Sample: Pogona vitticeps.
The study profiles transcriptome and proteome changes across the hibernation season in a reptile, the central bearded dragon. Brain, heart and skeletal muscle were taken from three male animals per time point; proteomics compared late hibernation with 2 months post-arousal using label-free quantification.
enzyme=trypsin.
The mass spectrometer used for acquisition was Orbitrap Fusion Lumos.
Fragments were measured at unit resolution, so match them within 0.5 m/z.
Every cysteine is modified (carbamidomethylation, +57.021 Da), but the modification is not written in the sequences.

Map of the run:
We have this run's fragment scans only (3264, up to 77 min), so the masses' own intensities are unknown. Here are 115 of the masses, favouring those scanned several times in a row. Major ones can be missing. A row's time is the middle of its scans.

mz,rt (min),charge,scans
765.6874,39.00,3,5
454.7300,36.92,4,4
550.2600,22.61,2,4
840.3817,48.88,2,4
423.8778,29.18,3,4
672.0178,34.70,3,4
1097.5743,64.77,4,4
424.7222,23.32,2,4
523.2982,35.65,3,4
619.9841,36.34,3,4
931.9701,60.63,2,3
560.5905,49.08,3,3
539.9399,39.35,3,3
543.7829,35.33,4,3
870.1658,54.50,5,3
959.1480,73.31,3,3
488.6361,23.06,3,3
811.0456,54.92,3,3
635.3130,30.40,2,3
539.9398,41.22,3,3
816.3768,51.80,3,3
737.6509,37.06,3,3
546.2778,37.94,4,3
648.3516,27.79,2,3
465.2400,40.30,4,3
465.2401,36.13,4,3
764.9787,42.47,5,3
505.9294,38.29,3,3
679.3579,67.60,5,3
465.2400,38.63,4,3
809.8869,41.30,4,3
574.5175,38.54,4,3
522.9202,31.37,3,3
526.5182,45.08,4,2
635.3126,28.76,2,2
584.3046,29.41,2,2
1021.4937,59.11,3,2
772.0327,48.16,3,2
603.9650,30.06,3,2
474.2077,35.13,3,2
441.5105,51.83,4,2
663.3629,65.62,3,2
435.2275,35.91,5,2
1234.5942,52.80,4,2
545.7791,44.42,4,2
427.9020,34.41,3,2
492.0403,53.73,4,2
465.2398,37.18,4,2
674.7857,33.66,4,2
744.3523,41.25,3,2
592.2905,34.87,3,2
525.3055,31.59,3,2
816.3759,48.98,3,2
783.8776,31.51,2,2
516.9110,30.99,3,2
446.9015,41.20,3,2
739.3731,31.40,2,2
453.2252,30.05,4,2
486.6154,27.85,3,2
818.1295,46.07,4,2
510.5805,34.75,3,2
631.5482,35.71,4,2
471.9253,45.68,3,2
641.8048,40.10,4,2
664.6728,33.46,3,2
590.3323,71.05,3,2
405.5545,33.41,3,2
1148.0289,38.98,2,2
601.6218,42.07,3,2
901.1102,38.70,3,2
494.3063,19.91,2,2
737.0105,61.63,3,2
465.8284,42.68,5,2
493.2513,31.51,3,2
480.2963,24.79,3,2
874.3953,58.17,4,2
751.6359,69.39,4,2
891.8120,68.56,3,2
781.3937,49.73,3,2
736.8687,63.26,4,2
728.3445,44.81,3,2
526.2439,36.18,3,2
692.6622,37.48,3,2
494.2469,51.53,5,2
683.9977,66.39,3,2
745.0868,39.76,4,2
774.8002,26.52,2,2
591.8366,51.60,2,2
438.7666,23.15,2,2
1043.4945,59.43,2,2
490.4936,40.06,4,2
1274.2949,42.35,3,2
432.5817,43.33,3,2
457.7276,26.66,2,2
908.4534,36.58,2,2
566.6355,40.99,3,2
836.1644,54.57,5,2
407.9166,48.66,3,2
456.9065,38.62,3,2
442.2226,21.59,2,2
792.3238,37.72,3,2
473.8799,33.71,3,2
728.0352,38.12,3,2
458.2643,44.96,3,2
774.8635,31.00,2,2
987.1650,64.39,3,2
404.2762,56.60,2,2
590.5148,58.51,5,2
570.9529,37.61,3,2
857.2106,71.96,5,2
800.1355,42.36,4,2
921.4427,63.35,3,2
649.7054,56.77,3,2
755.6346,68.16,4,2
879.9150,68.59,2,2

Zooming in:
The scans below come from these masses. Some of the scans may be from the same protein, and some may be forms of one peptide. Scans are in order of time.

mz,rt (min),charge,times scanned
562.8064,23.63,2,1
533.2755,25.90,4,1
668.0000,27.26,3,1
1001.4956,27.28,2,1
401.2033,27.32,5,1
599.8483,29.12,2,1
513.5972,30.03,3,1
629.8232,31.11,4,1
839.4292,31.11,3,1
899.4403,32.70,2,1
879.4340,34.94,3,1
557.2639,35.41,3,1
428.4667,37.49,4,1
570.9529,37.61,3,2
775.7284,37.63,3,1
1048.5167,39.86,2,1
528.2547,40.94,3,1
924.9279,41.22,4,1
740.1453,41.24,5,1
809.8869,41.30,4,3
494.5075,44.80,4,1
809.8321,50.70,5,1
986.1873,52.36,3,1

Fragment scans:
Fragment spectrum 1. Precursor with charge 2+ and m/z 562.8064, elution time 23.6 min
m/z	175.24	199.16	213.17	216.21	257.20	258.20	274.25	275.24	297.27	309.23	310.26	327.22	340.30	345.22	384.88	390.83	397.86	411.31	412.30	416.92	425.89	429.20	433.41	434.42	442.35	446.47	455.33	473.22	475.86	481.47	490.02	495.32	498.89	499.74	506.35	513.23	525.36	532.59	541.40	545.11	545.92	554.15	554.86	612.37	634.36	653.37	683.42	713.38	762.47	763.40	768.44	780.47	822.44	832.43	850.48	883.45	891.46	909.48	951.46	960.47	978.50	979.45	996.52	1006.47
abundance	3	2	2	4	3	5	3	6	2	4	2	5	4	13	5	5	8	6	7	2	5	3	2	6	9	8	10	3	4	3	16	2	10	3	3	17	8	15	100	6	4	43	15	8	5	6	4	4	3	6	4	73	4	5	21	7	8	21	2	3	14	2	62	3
Likeliest peptide: KSEPAVTHQK
Assignment confidence: 99%
Annotated peaks: 275.24 y2, 412.30 y3, 683.42 y6, 780.47 y7, 909.48 y8, 455.33 y8²⁺, 996.52 y9, 498.89 y9²⁺, 216.21 b2, 345.22 b3, 442.35 b4, 713.38 b7, 850.48 b8, 978.50 b9, 258.20 y2-NH3, 762.47 y7-H2O, 763.40 y7-NH3, 891.46 y8-H2O, 446.47 y8-H2O²⁺, 199.16 b2-NH3, 327.22 b3-H2O, 832.43 b8-H2O, 960.47 b9-H2O, 822.44 a8, 490.02 b9²⁺ or y9-H2O²⁺, 513.23 y4 or b5, 612.37 y5 or b6, 554.15 precursor-H2O²⁺

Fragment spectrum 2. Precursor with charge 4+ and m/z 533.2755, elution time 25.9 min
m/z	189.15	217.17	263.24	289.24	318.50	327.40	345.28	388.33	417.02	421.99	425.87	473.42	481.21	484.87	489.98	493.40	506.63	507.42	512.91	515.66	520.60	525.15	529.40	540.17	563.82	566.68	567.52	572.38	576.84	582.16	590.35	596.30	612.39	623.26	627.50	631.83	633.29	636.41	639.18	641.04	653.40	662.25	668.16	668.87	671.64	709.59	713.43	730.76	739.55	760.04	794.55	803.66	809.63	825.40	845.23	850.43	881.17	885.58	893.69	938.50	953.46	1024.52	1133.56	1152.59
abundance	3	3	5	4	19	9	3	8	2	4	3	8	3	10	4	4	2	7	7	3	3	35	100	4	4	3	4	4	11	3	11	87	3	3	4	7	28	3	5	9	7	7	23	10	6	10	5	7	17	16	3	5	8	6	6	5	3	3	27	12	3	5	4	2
Against scan 1, the neutral mass is about 1005.47 Da heavier. Shared peaks include scan 1's b3, b7 and b8.
Likeliest peptide: KSEPAVTHQKAQGDQHVNR
Assignment confidence: 99%
Annotated peaks: 289.24 y2, 388.33 y3, 525.15 y4, 327.40 y5²⁺, 825.40 y7, 953.46 y8, 1024.52 y9, 512.91 y9²⁺, 1152.59 y10, 576.84 y10²⁺, 641.04 y11²⁺, 709.59 y12²⁺, 473.42 y12³⁺, 760.04 y13²⁺, 809.63 y14²⁺, 893.69 y16²⁺, 596.30 y16³⁺, 668.16 y18³⁺, 345.28 b3, 612.39 b6, 713.43 b7, 850.43 b8, 739.55 b14²⁺, 633.29 y17-H2O³⁺ or y17-NH3³⁺

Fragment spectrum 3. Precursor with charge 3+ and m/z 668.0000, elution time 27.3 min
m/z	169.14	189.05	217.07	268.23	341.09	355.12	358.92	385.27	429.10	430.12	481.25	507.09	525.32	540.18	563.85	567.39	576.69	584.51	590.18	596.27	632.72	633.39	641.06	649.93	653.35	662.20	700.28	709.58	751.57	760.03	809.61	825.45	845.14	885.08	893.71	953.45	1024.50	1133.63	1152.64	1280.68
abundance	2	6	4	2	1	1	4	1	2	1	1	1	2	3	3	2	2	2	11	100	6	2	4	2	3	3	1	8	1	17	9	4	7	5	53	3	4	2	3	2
Against scan 2, this peptide measures about 128.09 Da lighter. The peaks in common include that scan's y9, y10, y11²⁺, y12²⁺, y13²⁺, y14²⁺, y16²⁺ and y16³⁺. Moved by the same mass: that scan's b3 to 217.07 (b2 here).
Likeliest peptide: SEPAVTHQKAQGDQHVNR
Assignment confidence: 99%
Annotated peaks: 525.32 y4, 653.35 y5, 825.45 y7, 953.45 y8, 1024.50 y9, 1152.64 y10, 1280.68 y11, 641.06 y11²⁺, 709.58 y12²⁺, 760.03 y13²⁺, 809.61 y14²⁺, 540.18 y14³⁺, 845.14 y15²⁺, 563.85 y15³⁺, 893.71 y16²⁺, 596.27 y16³⁺, 217.07 b2, 590.18 y16-H2O³⁺, 567.39 b6-H2O, 189.05 a2, 662.20 precursor-H2O³⁺

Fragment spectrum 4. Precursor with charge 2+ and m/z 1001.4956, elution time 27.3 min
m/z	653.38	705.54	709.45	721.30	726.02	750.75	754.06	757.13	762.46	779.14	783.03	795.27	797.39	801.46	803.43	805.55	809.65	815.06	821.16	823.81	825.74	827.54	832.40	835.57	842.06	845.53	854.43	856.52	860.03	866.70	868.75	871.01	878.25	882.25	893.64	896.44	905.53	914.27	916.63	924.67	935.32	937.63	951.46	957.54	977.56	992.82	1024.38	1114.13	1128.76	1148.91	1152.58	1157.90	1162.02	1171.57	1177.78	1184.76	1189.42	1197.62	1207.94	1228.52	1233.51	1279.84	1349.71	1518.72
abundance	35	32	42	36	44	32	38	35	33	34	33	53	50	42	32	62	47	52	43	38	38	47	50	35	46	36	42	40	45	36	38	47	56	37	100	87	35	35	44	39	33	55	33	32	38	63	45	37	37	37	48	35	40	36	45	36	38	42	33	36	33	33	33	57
Same neutral mass as scan 3, in a different charge state and at about the same time. The peaks in common include scan 3's y5, y9, y10, y12²⁺, y14²⁺ and y16²⁺.
Likeliest peptide: SEPAVTHQKAQGDQHVNR
Assignment confidence: 99%
Annotated peaks: 653.38 y5, 1024.38 y9, 1152.58 y10, 709.45 y12²⁺, 1518.72 y13, 809.65 y14²⁺, 893.64 y16²⁺, 1349.71 b13, 832.40 b8-H2O, 992.82 precursor-H2O²⁺

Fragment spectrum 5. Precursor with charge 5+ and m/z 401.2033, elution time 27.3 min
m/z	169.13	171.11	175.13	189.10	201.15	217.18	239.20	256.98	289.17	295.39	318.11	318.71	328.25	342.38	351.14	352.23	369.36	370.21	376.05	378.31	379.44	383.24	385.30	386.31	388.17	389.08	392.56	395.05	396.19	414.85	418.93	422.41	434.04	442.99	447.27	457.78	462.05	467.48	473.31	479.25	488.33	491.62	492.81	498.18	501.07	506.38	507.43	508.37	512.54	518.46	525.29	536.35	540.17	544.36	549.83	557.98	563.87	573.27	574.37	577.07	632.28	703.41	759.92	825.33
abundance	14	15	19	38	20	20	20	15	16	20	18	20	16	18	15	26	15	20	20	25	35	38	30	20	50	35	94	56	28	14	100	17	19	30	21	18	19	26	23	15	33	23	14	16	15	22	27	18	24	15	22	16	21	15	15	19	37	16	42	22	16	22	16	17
The same neutral mass as scan 3, in a different charge state and at about the same time. Recurring here: that scan's b2, y7, y13²⁺ and y15³⁺.
Likeliest peptide: SEPAVTHQKAQGDQHVNR
Assignment confidence: 99%
Annotated peaks: 175.13 y1, 289.17 y2, 388.17 y3, 825.33 y7, 577.07 y10²⁺, 759.92 y13²⁺, 563.87 y15³⁺, 217.18 b2, 370.21 y3-H2O, 189.10 a2, 385.30 b4 or y10³⁺, 525.29 y4 or b10²⁺

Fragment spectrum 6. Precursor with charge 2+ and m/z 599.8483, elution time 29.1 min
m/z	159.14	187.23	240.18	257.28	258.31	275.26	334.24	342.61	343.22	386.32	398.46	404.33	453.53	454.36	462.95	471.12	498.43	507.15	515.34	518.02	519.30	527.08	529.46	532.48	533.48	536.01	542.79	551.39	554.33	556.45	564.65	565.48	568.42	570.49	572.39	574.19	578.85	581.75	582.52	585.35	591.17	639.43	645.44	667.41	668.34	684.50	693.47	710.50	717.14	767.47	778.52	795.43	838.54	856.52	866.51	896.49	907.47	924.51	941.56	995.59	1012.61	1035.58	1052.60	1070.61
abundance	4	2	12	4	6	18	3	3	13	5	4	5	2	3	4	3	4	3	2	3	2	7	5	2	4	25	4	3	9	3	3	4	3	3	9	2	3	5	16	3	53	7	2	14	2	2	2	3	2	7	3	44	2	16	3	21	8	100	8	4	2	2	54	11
Likeliest peptide: SVRPNLQEKK
Assignment confidence: 99%
Annotated peaks: 275.26 y2, 404.33 y3, 645.44 y5, 856.52 y7, 1012.61 y8, 556.45 y9²⁺, 187.23 b2, 343.22 b3, 554.33 b5, 667.41 b6, 795.43 b7, 924.51 b8, 1052.60 b9, 257.28 y2-H2O, 386.32 y3-H2O, 515.34 y4-NH3, 838.54 y7-H2O, 995.59 y8-NH3, 778.52 b7-NH3, 907.47 b8-NH3, 1035.58 b9-NH3, 159.14 a2, 639.43 a6, 767.47 a7, 896.49 a8, 591.17 precursor-H2O²⁺, 668.34 b6 isotope

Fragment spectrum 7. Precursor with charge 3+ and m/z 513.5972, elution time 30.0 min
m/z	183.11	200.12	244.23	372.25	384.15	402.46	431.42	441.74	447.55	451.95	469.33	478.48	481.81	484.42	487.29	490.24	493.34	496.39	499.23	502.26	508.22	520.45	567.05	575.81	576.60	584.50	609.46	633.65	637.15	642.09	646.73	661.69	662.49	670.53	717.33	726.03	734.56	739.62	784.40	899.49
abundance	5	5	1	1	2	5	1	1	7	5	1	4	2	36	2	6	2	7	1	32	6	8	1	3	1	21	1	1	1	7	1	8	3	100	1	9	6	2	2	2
Likeliest peptide: AQGDQHVNRTSLGR
Assignment confidence: 99%
Annotated peaks: 402.46 y7²⁺, 451.95 y8²⁺, 520.45 y9²⁺, 584.50 y10²⁺, 642.09 y11²⁺, 670.53 y12²⁺, 447.55 y12³⁺, 734.56 y13²⁺, 490.24 y13³⁺, 200.12 b2, 183.11 b2-NH3

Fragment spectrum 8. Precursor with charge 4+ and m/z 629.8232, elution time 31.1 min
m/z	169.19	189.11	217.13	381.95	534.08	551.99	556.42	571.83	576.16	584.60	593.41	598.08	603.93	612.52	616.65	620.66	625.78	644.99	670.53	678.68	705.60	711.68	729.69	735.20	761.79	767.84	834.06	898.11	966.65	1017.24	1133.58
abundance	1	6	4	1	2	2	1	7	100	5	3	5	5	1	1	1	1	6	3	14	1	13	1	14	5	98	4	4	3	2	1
Compared with scan 5, this peptide measures about 514.28 Da heavier. The peaks in common include scan 5's b2. Shifted by that mass, divided by the ion's charge: that scan's y10²⁺ to 834.06 (y15²⁺ here), y13²⁺ to 1017.24 (y18²⁺ here), y15³⁺ to 735.20 (y20³⁺ here).
Likeliest peptide: SEPAVTHQKAQGDQHVNRTSLGR
Assignment confidence: 90%
Annotated peaks: 584.60 y10²⁺, 670.53 y12²⁺, 834.06 y15²⁺, 898.11 y16²⁺, 966.65 y17²⁺, 644.99 y17³⁺, 1017.24 y18²⁺, 678.68 y18³⁺, 711.68 y19³⁺, 735.20 y20³⁺, 767.84 y21³⁺, 217.13 b2, 189.11 a2

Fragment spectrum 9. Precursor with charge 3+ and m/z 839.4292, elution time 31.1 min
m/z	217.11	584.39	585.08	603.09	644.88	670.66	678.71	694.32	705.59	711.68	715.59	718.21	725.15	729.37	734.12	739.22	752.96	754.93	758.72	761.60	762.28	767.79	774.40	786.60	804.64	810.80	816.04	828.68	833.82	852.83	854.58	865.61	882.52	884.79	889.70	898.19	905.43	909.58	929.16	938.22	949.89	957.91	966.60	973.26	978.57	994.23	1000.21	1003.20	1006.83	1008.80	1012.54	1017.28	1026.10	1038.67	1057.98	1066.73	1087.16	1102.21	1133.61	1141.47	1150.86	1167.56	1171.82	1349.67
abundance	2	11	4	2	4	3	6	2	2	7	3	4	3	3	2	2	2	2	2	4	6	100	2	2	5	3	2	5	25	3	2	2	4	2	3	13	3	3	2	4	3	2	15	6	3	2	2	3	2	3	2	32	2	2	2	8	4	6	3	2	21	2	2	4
The same neutral mass as scan 8, at another charge and at about the same time. Recurring here: that scan's b2, y10²⁺, y16²⁺, y17²⁺, y18²⁺ and y21³⁺.
Likeliest peptide: SEPAVTHQKAQGDQHVNRTSLGR
Assignment confidence: 99%
Annotated peaks: 1167.56 y10, 584.39 y10²⁺, 898.19 y16²⁺, 966.60 y17²⁺, 1017.28 y18²⁺, 1066.73 y19²⁺, 1102.21 y20²⁺, 1150.86 y21²⁺, 767.79 y21³⁺, 217.11 b2, 978.57 b9, 1349.67 b13

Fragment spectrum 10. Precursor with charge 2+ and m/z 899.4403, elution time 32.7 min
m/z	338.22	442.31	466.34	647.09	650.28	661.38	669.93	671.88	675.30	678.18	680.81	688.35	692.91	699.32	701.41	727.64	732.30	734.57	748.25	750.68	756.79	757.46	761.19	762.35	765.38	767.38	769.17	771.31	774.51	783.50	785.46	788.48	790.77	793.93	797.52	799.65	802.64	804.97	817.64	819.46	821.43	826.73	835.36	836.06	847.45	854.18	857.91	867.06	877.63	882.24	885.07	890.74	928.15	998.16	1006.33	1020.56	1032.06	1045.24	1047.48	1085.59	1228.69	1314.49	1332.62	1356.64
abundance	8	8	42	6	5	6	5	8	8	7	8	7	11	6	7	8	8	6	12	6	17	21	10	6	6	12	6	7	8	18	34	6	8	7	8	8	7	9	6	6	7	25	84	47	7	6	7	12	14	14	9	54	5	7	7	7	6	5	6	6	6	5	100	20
Likeliest peptide: GLDRPSSSASTASDYRK
Assignment confidence: 90%
Annotated peaks: 466.34 y3, 1085.59 y10, 1356.64 y13, 756.79 y14²⁺, 442.31 b4, 1332.62 b14, 826.73 b16²⁺, 650.28 y5-H2O, 783.50 b8-NH3, 1314.49 b14-H2O, 890.74 precursor-H2O²⁺

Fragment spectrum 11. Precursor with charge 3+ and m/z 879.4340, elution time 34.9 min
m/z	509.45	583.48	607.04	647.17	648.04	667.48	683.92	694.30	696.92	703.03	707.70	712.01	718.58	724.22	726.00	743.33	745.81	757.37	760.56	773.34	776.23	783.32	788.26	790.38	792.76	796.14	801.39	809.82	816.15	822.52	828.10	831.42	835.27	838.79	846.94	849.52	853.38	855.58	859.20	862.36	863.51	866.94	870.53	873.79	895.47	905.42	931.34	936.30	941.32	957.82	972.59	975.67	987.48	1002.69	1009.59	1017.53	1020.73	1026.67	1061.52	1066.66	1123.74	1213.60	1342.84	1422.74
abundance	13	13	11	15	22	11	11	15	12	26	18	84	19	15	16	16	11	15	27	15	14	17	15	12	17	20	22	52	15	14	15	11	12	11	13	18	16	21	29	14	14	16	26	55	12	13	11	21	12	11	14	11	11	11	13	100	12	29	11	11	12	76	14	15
Likeliest peptide: N(deam)ASSRVPSHTQQQPVPAEASATSQR selected as M+1
Assignment confidence: 35%
Annotated peaks: 849.52 y8, 1017.53 y10, 509.45 y10²⁺, 1213.60 y12, 648.04 b12²⁺, 1422.74 b13, 712.01 b13²⁺, 760.56 b14²⁺, 809.82 b15²⁺, 1123.74 b22²⁺, 831.42 y8-H2O

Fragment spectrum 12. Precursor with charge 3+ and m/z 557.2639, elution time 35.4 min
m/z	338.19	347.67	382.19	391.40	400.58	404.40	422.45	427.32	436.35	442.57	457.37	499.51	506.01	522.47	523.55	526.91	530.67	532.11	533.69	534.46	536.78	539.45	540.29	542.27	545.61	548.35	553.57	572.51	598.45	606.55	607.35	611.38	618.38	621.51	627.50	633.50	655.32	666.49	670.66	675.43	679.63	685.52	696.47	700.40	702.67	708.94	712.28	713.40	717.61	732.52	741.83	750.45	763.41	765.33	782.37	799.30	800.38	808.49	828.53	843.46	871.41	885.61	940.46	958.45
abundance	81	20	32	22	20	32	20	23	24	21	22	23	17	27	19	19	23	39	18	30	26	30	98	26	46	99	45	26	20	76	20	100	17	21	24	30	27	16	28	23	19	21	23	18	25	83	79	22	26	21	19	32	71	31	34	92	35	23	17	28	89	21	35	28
Likeliest peptide: GLDRPSSSASTASDYR
Assignment confidence: 99%
Annotated peaks: 338.19 y2, 540.29 y4, 611.38 y5, 712.28 y6, 799.30 y7, 750.45 y14²⁺, 871.41 b9, 436.35 b9²⁺, 958.45 b10

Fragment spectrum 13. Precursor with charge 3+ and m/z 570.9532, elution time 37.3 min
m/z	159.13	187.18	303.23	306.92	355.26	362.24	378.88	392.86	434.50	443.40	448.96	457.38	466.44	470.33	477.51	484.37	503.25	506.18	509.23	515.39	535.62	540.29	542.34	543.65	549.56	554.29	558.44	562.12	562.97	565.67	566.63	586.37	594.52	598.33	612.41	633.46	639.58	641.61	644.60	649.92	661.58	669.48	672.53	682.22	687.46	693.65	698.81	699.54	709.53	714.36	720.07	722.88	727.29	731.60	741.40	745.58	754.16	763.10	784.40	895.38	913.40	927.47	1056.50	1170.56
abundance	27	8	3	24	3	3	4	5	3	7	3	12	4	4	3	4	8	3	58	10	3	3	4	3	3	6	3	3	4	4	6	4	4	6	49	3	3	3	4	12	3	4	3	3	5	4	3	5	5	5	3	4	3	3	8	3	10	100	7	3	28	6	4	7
Likeliest peptide: SVPEKNEWEPPDRK
Assignment confidence: 99%
Annotated peaks: 303.23 y2, 515.39 y4, 612.41 y5, 306.92 y5²⁺, 741.40 y6, 927.47 y7, 1056.50 y8, 1170.56 y9, 649.92 y10²⁺, 714.36 y11²⁺, 763.10 y12²⁺, 509.23 y12³⁺, 187.18 b2, 784.40 b7, 392.86 b7²⁺, 754.16 y12-H2O²⁺, 503.25 y12-H2O³⁺ or y12-NH3³⁺, 159.13 immonium W

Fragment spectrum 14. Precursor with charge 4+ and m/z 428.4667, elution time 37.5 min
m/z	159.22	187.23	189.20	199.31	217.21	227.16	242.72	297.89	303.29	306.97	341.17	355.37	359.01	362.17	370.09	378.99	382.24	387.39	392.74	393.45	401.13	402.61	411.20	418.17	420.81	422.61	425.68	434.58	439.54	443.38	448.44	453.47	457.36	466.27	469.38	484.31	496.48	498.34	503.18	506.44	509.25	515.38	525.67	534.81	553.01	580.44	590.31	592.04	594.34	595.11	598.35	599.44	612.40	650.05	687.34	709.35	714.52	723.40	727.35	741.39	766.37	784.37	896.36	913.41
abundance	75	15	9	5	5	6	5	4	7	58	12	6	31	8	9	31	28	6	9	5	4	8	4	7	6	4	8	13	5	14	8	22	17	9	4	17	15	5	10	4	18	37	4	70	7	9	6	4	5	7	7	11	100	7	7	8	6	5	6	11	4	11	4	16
The same neutral mass as scan 13, at another charge and at about the same time. The peaks in common include that scan's y2, y4, y5, y5²⁺, y6, y10²⁺, y11²⁺ and y12³⁺.
Likeliest peptide: SVPEKNEWEPPDRK
Assignment confidence: 99%
Annotated peaks: 303.29 y2, 515.38 y4, 612.40 y5, 306.97 y5²⁺, 741.39 y6, 650.05 y10²⁺, 714.52 y11²⁺, 509.25 y12³⁺, 187.23 b2, 784.37 b7, 392.74 b7²⁺, 498.34 y4-NH3, 594.34 y5-H2O, 723.40 y6-H2O, 766.37 b7-H2O, 159.22 immonium W

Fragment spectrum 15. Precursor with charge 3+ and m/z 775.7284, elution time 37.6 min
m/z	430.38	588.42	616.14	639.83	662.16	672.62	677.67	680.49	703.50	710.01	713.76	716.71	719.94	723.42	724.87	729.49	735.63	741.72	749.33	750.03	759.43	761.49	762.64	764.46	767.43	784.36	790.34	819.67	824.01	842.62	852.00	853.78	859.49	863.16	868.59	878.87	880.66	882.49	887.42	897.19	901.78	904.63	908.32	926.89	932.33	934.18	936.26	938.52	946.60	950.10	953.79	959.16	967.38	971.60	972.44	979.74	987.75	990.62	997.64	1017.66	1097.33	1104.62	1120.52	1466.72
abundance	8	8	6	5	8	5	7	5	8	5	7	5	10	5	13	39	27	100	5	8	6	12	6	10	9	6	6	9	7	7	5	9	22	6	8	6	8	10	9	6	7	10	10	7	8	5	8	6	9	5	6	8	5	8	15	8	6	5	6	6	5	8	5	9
Likeliest peptide: GTYSTLREPVTSSSPSSPSRTK
Assignment confidence: 90%
Annotated peaks: 588.42 y5, 859.49 y8, 430.38 y8²⁺, 946.60 y9, 1120.52 y11, 852.00 y16²⁺, 959.16 y18²⁺, 1104.62 b10, 1466.72 b14, 761.49 b7-H2O, 724.87 b14-H2O²⁺, 908.32 b8 or y17²⁺, 762.64 b7-H2O isotope

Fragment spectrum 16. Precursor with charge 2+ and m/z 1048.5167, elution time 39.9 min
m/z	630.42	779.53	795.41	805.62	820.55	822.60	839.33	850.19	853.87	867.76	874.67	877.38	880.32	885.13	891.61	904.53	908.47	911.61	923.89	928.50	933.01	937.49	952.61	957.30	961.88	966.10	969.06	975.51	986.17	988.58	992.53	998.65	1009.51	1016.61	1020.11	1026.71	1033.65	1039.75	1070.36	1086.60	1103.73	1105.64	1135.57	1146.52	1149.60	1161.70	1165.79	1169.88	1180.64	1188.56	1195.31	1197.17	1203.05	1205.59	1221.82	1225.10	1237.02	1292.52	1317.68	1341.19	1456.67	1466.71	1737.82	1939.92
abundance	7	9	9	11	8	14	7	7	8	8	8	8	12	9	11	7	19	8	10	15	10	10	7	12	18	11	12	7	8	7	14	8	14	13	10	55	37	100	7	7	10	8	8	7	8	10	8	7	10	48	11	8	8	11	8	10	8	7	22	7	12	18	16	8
Likeliest peptide: GTYSTLREPVTSSSPSSPSR
Assignment confidence: 99%
Annotated peaks: 630.42 y6, 992.53 y10, 1188.56 y12, 1317.68 y13, 1020.11 y19²⁺, 779.53 b7, 908.47 b8, 1205.59 b11, 1292.52 b12, 1466.71 b14, 1737.82 b17, 975.51 y10-NH3, 1456.67 y14-NH3, 988.58 b9-NH3, 1086.60 b10-H2O, 891.61 y9 or b8-NH3, 1039.75 precursor-H2O²⁺

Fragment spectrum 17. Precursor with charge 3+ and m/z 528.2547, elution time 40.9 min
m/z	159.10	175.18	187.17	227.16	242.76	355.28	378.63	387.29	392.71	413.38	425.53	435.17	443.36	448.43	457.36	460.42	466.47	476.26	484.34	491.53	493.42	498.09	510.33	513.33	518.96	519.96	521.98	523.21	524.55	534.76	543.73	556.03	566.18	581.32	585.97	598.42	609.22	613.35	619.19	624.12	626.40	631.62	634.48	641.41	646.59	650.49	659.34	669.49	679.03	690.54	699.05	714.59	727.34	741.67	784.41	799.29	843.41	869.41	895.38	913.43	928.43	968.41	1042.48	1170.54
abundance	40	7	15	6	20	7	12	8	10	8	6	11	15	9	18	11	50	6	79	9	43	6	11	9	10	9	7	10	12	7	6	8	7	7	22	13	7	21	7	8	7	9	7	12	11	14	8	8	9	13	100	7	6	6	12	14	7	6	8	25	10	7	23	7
Compared with scan 14, this peptide measures about 128.10 Da lighter. Shared peaks include that scan's b2, b7 and b7²⁺. Shifted by that mass, divided by the ion's charge: that scan's y2 to 175.18 (y1 here), y4 to 387.29 (y3 here), y5 to 484.34 (y4 here), y5²⁺ to 242.76 (y4²⁺ here), y6 to 613.35 (y5 here).
Likeliest peptide: SVPEKNEWEPPDR
Assignment confidence: 99%
Annotated peaks: 175.18 y1, 387.29 y3, 484.34 y4, 242.76 y4²⁺, 613.35 y5, 799.29 y6, 928.43 y7, 1042.48 y8, 521.98 y8²⁺, 1170.54 y9, 585.97 y9²⁺, 650.49 y10²⁺, 699.05 y11²⁺, 466.47 y11³⁺, 187.17 b2, 413.38 b4, 784.41 b7, 392.71 b7²⁺, 641.41 y10-H2O²⁺, 493.42 y12-H2O³⁺, 159.10 immonium W

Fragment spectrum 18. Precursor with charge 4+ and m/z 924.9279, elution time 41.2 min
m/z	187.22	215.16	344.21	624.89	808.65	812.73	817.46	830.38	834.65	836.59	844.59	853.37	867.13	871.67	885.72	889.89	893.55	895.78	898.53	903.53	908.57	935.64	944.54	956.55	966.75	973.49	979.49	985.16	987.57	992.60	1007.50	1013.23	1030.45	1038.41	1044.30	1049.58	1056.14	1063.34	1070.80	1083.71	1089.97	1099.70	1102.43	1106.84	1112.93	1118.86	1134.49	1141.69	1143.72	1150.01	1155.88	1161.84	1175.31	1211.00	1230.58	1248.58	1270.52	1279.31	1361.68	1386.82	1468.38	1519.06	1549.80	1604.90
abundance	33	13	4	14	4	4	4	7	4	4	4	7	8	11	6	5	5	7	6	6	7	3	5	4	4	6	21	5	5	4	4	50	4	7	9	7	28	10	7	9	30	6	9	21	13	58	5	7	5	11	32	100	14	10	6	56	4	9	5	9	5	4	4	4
Likeliest peptide: TIESTETYSQHAHSVGGSSSTSTIPICRTSEEEK
Assignment confidence: 99%
Annotated peaks: 1038.41 y8, 1248.58 y10, 624.89 y10²⁺, 1361.68 y11, 1549.80 y13, 956.55 y17²⁺, 985.16 y18²⁺, 1063.34 y20²⁺, 1106.84 y21²⁺, 1175.31 y22²⁺, 1211.00 y23²⁺, 1279.31 y24²⁺, 1386.82 y26²⁺, 1468.38 y27²⁺, 979.49 y27³⁺, 1056.14 y29³⁺, 1089.97 y30³⁺, 1118.86 y31³⁺, 1161.84 y32³⁺, 215.16 b2, 344.21 b3, 836.59 b15²⁺, 893.55 b17²⁺, 1134.49 y9-NH3, 1230.58 y10-H2O, 1083.71 y30-H2O³⁺, 187.22 a2, 1013.23 y19²⁺ or y28³⁺, 1112.93 y31-H2O³⁺ or y31-NH3³⁺, 1155.88 y32-H2O³⁺ or y32-NH3³⁺

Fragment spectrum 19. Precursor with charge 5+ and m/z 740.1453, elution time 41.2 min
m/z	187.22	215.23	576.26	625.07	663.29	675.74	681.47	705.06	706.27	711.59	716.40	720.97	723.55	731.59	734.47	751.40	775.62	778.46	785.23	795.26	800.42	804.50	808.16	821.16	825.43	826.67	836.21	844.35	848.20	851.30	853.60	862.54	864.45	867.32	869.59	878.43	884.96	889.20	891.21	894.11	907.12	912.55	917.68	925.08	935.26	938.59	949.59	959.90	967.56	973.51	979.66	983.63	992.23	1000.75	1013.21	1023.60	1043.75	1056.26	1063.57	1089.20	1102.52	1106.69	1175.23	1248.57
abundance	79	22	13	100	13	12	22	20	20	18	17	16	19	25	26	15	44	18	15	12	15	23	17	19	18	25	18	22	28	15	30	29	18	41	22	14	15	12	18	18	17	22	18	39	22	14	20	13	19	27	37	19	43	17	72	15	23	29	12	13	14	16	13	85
The same neutral mass as scan 18, at another charge and at about the same time. Shared peaks include scan 18's b2, y10, y21²⁺ and y22²⁺.
Likeliest peptide: TIESTETYSQHAHSVGGSSSTSTIPICRTSEEEK
Assignment confidence: 99%
Annotated peaks: 878.43 y7, 576.26 y9²⁺, 1248.57 y10, 681.47 y11²⁺, 775.62 y13²⁺, 869.59 y15²⁺, 1106.69 y21²⁺, 1175.23 y22²⁺, 925.08 y26³⁺, 215.23 b2, 187.22 a2, 625.07 b18³⁺ or y10²⁺, 1013.21 y19²⁺ or y28³⁺

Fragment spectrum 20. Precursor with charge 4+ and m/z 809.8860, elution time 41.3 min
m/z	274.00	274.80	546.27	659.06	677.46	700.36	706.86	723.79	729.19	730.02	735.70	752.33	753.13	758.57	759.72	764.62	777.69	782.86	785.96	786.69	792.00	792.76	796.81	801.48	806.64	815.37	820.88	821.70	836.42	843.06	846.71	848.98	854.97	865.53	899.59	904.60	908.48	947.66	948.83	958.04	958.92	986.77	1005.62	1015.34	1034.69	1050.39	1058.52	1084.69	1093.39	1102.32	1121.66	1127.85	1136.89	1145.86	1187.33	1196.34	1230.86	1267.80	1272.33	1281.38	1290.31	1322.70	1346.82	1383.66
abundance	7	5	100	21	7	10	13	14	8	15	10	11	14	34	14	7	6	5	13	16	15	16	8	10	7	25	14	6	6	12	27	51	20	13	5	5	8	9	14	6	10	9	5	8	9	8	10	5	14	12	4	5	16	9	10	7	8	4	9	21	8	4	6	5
Likeliest peptide: SRTIESTETYSQHAHSVGGSSSTSTIPICR
Assignment confidence: 99%
Annotated peaks: 947.66 y8, 1034.69 y9, 1121.66 y10, 1322.70 y13, 904.60 b8, 1005.62 b9, 1383.66 b12, 908.48 b16²⁺, 958.04 b17²⁺, 986.77 b18²⁺, 1015.34 b19²⁺, 1058.52 b20²⁺, 1102.32 b21²⁺, 1145.86 b22²⁺, 1196.34 b23²⁺, 1290.31 b25²⁺, 1346.82 b26²⁺, 899.59 b16-H2O²⁺, 1187.33 b23-H2O²⁺

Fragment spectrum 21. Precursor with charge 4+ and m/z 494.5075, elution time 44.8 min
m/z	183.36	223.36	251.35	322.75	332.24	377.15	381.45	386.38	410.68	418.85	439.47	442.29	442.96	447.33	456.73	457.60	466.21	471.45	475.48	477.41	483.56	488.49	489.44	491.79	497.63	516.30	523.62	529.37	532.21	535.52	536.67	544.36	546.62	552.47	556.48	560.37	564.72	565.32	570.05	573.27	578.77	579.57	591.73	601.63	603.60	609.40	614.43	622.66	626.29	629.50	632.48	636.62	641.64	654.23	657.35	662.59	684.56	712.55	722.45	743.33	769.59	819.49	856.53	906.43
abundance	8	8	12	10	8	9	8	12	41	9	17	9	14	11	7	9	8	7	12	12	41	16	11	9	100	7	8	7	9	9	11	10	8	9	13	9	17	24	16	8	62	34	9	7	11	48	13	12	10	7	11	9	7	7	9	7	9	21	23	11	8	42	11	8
Likeliest peptide: HLKQYGEHYPLGLYEK
Assignment confidence: 99%
Annotated peaks: 552.47 y4, 609.40 y5, 722.45 y6, 819.49 y7, 491.79 y8²⁺, 560.37 y9²⁺, 251.35 b2, 856.53 b7, 497.63 b8²⁺, 578.77 b9²⁺, 712.55 b12²⁺, 488.49 b8-H2O²⁺, 223.36 a2

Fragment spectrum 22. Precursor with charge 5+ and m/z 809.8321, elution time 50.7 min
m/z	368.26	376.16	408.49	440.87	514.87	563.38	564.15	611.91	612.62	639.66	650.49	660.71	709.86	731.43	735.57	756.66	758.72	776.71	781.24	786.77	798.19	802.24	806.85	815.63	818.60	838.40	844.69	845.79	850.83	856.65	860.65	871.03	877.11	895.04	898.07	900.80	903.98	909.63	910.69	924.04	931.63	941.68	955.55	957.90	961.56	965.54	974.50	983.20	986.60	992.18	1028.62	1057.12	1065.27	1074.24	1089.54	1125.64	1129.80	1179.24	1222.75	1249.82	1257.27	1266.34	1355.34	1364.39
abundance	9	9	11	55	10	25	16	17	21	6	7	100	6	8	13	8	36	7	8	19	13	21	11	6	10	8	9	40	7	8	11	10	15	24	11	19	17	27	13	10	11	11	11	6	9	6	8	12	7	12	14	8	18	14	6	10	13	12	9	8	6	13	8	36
Likeliest peptide: TQTYRPLTKSTSDNGTETFKVSSPVPPPPPVPPIRPR
Assignment confidence: 99%
Annotated peaks: 735.57 y6, 368.26 y6²⁺, 931.63 y8, 1028.62 y9, 514.87 y9²⁺, 1125.64 y10, 563.38 y10²⁺, 1222.75 y11, 611.91 y11²⁺, 660.71 y12²⁺, 709.86 y13²⁺, 758.72 y14²⁺, 802.24 y15²⁺, 845.79 y16²⁺, 650.49 b5, 961.56 b8, 1089.54 b9, 1065.27 b19²⁺, 909.63 b25³⁺, 1249.82 a11

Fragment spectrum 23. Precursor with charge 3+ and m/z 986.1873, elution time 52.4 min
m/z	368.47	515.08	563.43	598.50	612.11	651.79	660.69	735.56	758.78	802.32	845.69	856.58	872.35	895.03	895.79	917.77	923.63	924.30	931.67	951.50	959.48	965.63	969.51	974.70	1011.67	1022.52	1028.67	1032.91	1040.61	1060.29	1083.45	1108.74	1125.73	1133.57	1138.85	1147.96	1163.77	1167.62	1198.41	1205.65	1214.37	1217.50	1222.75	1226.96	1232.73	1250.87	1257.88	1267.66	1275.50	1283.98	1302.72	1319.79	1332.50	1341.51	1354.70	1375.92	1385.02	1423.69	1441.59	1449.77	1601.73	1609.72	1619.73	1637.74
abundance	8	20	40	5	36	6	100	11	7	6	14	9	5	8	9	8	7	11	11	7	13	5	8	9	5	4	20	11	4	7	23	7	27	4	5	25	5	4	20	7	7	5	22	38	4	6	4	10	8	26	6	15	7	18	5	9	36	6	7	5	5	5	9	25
Compared with scan 22, the neutral mass is about 1088.58 Da lighter. Shared peaks include scan 22's y9, y9²⁺, y10, y10²⁺, y11, y11²⁺, y12²⁺ and y16²⁺.
Likeliest peptide: STSDNGTETFKVSSPVPPPPPVPPIRPR
Assignment confidence: 99%
Annotated peaks: 735.56 y6, 368.47 y6²⁺, 931.67 y8, 1028.67 y9, 515.08 y9²⁺, 1125.73 y10, 563.43 y10²⁺, 1222.75 y11, 612.11 y11²⁺, 1319.79 y12, 660.69 y12²⁺, 845.69 y16²⁺, 895.03 y17²⁺, 959.48 y18²⁺, 1032.91 y19²⁺, 1083.45 y20²⁺, 1147.96 y21²⁺, 1198.41 y22²⁺, 1226.96 y23²⁺, 1283.98 y24²⁺, 1341.51 y25²⁺, 1385.02 y26²⁺, 1267.66 b12, 1354.70 b13, 1441.59 b14, 1637.74 b16, 1011.67 y9-NH3, 1108.74 y10-NH3, 1302.72 y12-NH3, 1138.85 y21-H2O²⁺, 1375.92 y26-H2O²⁺, 1022.52 b10-H2O, 1423.69 b14-H2O, 1619.73 b16-H2O

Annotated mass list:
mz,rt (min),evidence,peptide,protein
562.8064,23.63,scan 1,KSEPAVTHQK,SORBS2
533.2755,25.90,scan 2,KSEPAVTHQKAQGDQHVNR,SORBS2
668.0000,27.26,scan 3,SEPAVTHQKAQGDQHVNR,SORBS2
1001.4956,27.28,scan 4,SEPAVTHQKAQGDQHVNR,SORBS2
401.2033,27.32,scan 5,SEPAVTHQKAQGDQHVNR,SORBS2
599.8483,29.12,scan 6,SVRPNLQEKK,SORBS2
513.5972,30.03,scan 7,AQGDQHVNRTSLGR,SORBS2
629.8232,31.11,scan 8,SEPAVTHQKAQGDQHVNRTSLGR,SORBS2
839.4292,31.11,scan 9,SEPAVTHQKAQGDQHVNRTSLGR,SORBS2
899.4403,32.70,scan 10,GLDRPSSSASTASDYRK,SORBS2
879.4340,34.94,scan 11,N(deam)ASSRVPSHTQQQPVPAEASATSQR selected as M+1 (only a guess),"SORBS2, if the peptide is right"
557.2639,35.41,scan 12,GLDRPSSSASTASDYR,SORBS2
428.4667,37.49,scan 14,SVPEKNEWEPPDRK,SORBS2
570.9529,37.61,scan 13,SVPEKNEWEPPDRK,SORBS2
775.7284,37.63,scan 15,GTYSTLREPVTSSSPSSPSRTK,SORBS2
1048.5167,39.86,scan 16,GTYSTLREPVTSSSPSSPSR,SORBS2
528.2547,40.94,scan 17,SVPEKNEWEPPDR,SORBS2
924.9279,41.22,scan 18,TIESTETYSQHAHSVGGSSSTSTIPICRTSEEEK,SORBS2
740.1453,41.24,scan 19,TIESTETYSQHAHSVGGSSSTSTIPICRTSEEEK,SORBS2
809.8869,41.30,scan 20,SRTIESTETYSQHAHSVGGSSSTSTIPICR,SORBS2
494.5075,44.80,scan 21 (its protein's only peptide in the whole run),HLKQYGEHYPLGLYEK,BCKDHA (rests on one peptide)
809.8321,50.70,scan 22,TQTYRPLTKSTSDNGTETFKVSSPVPPPPPVPPIRPR,SORBS2
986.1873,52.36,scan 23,STSDNGTETFKVSSPVPPPPPVPPIRPR,SORBS2

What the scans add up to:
- Scans 1, 2, 3, 4, 5, 6, 7, 8, 9, 10, 12, 13, 14, 15, 16, 17, 18, 19, 20, 22 and 23: 16 peptides of Sorbin and SH3 domain-containing protein 2 isoform X1 (SORBS2, A0ABM5GIG9). These scans cover residues 72-81, 496-531, 612-648, 651-664, 751-767, 770-793 and 798-819 of its 1612 residues. Scan 11 may belong here too.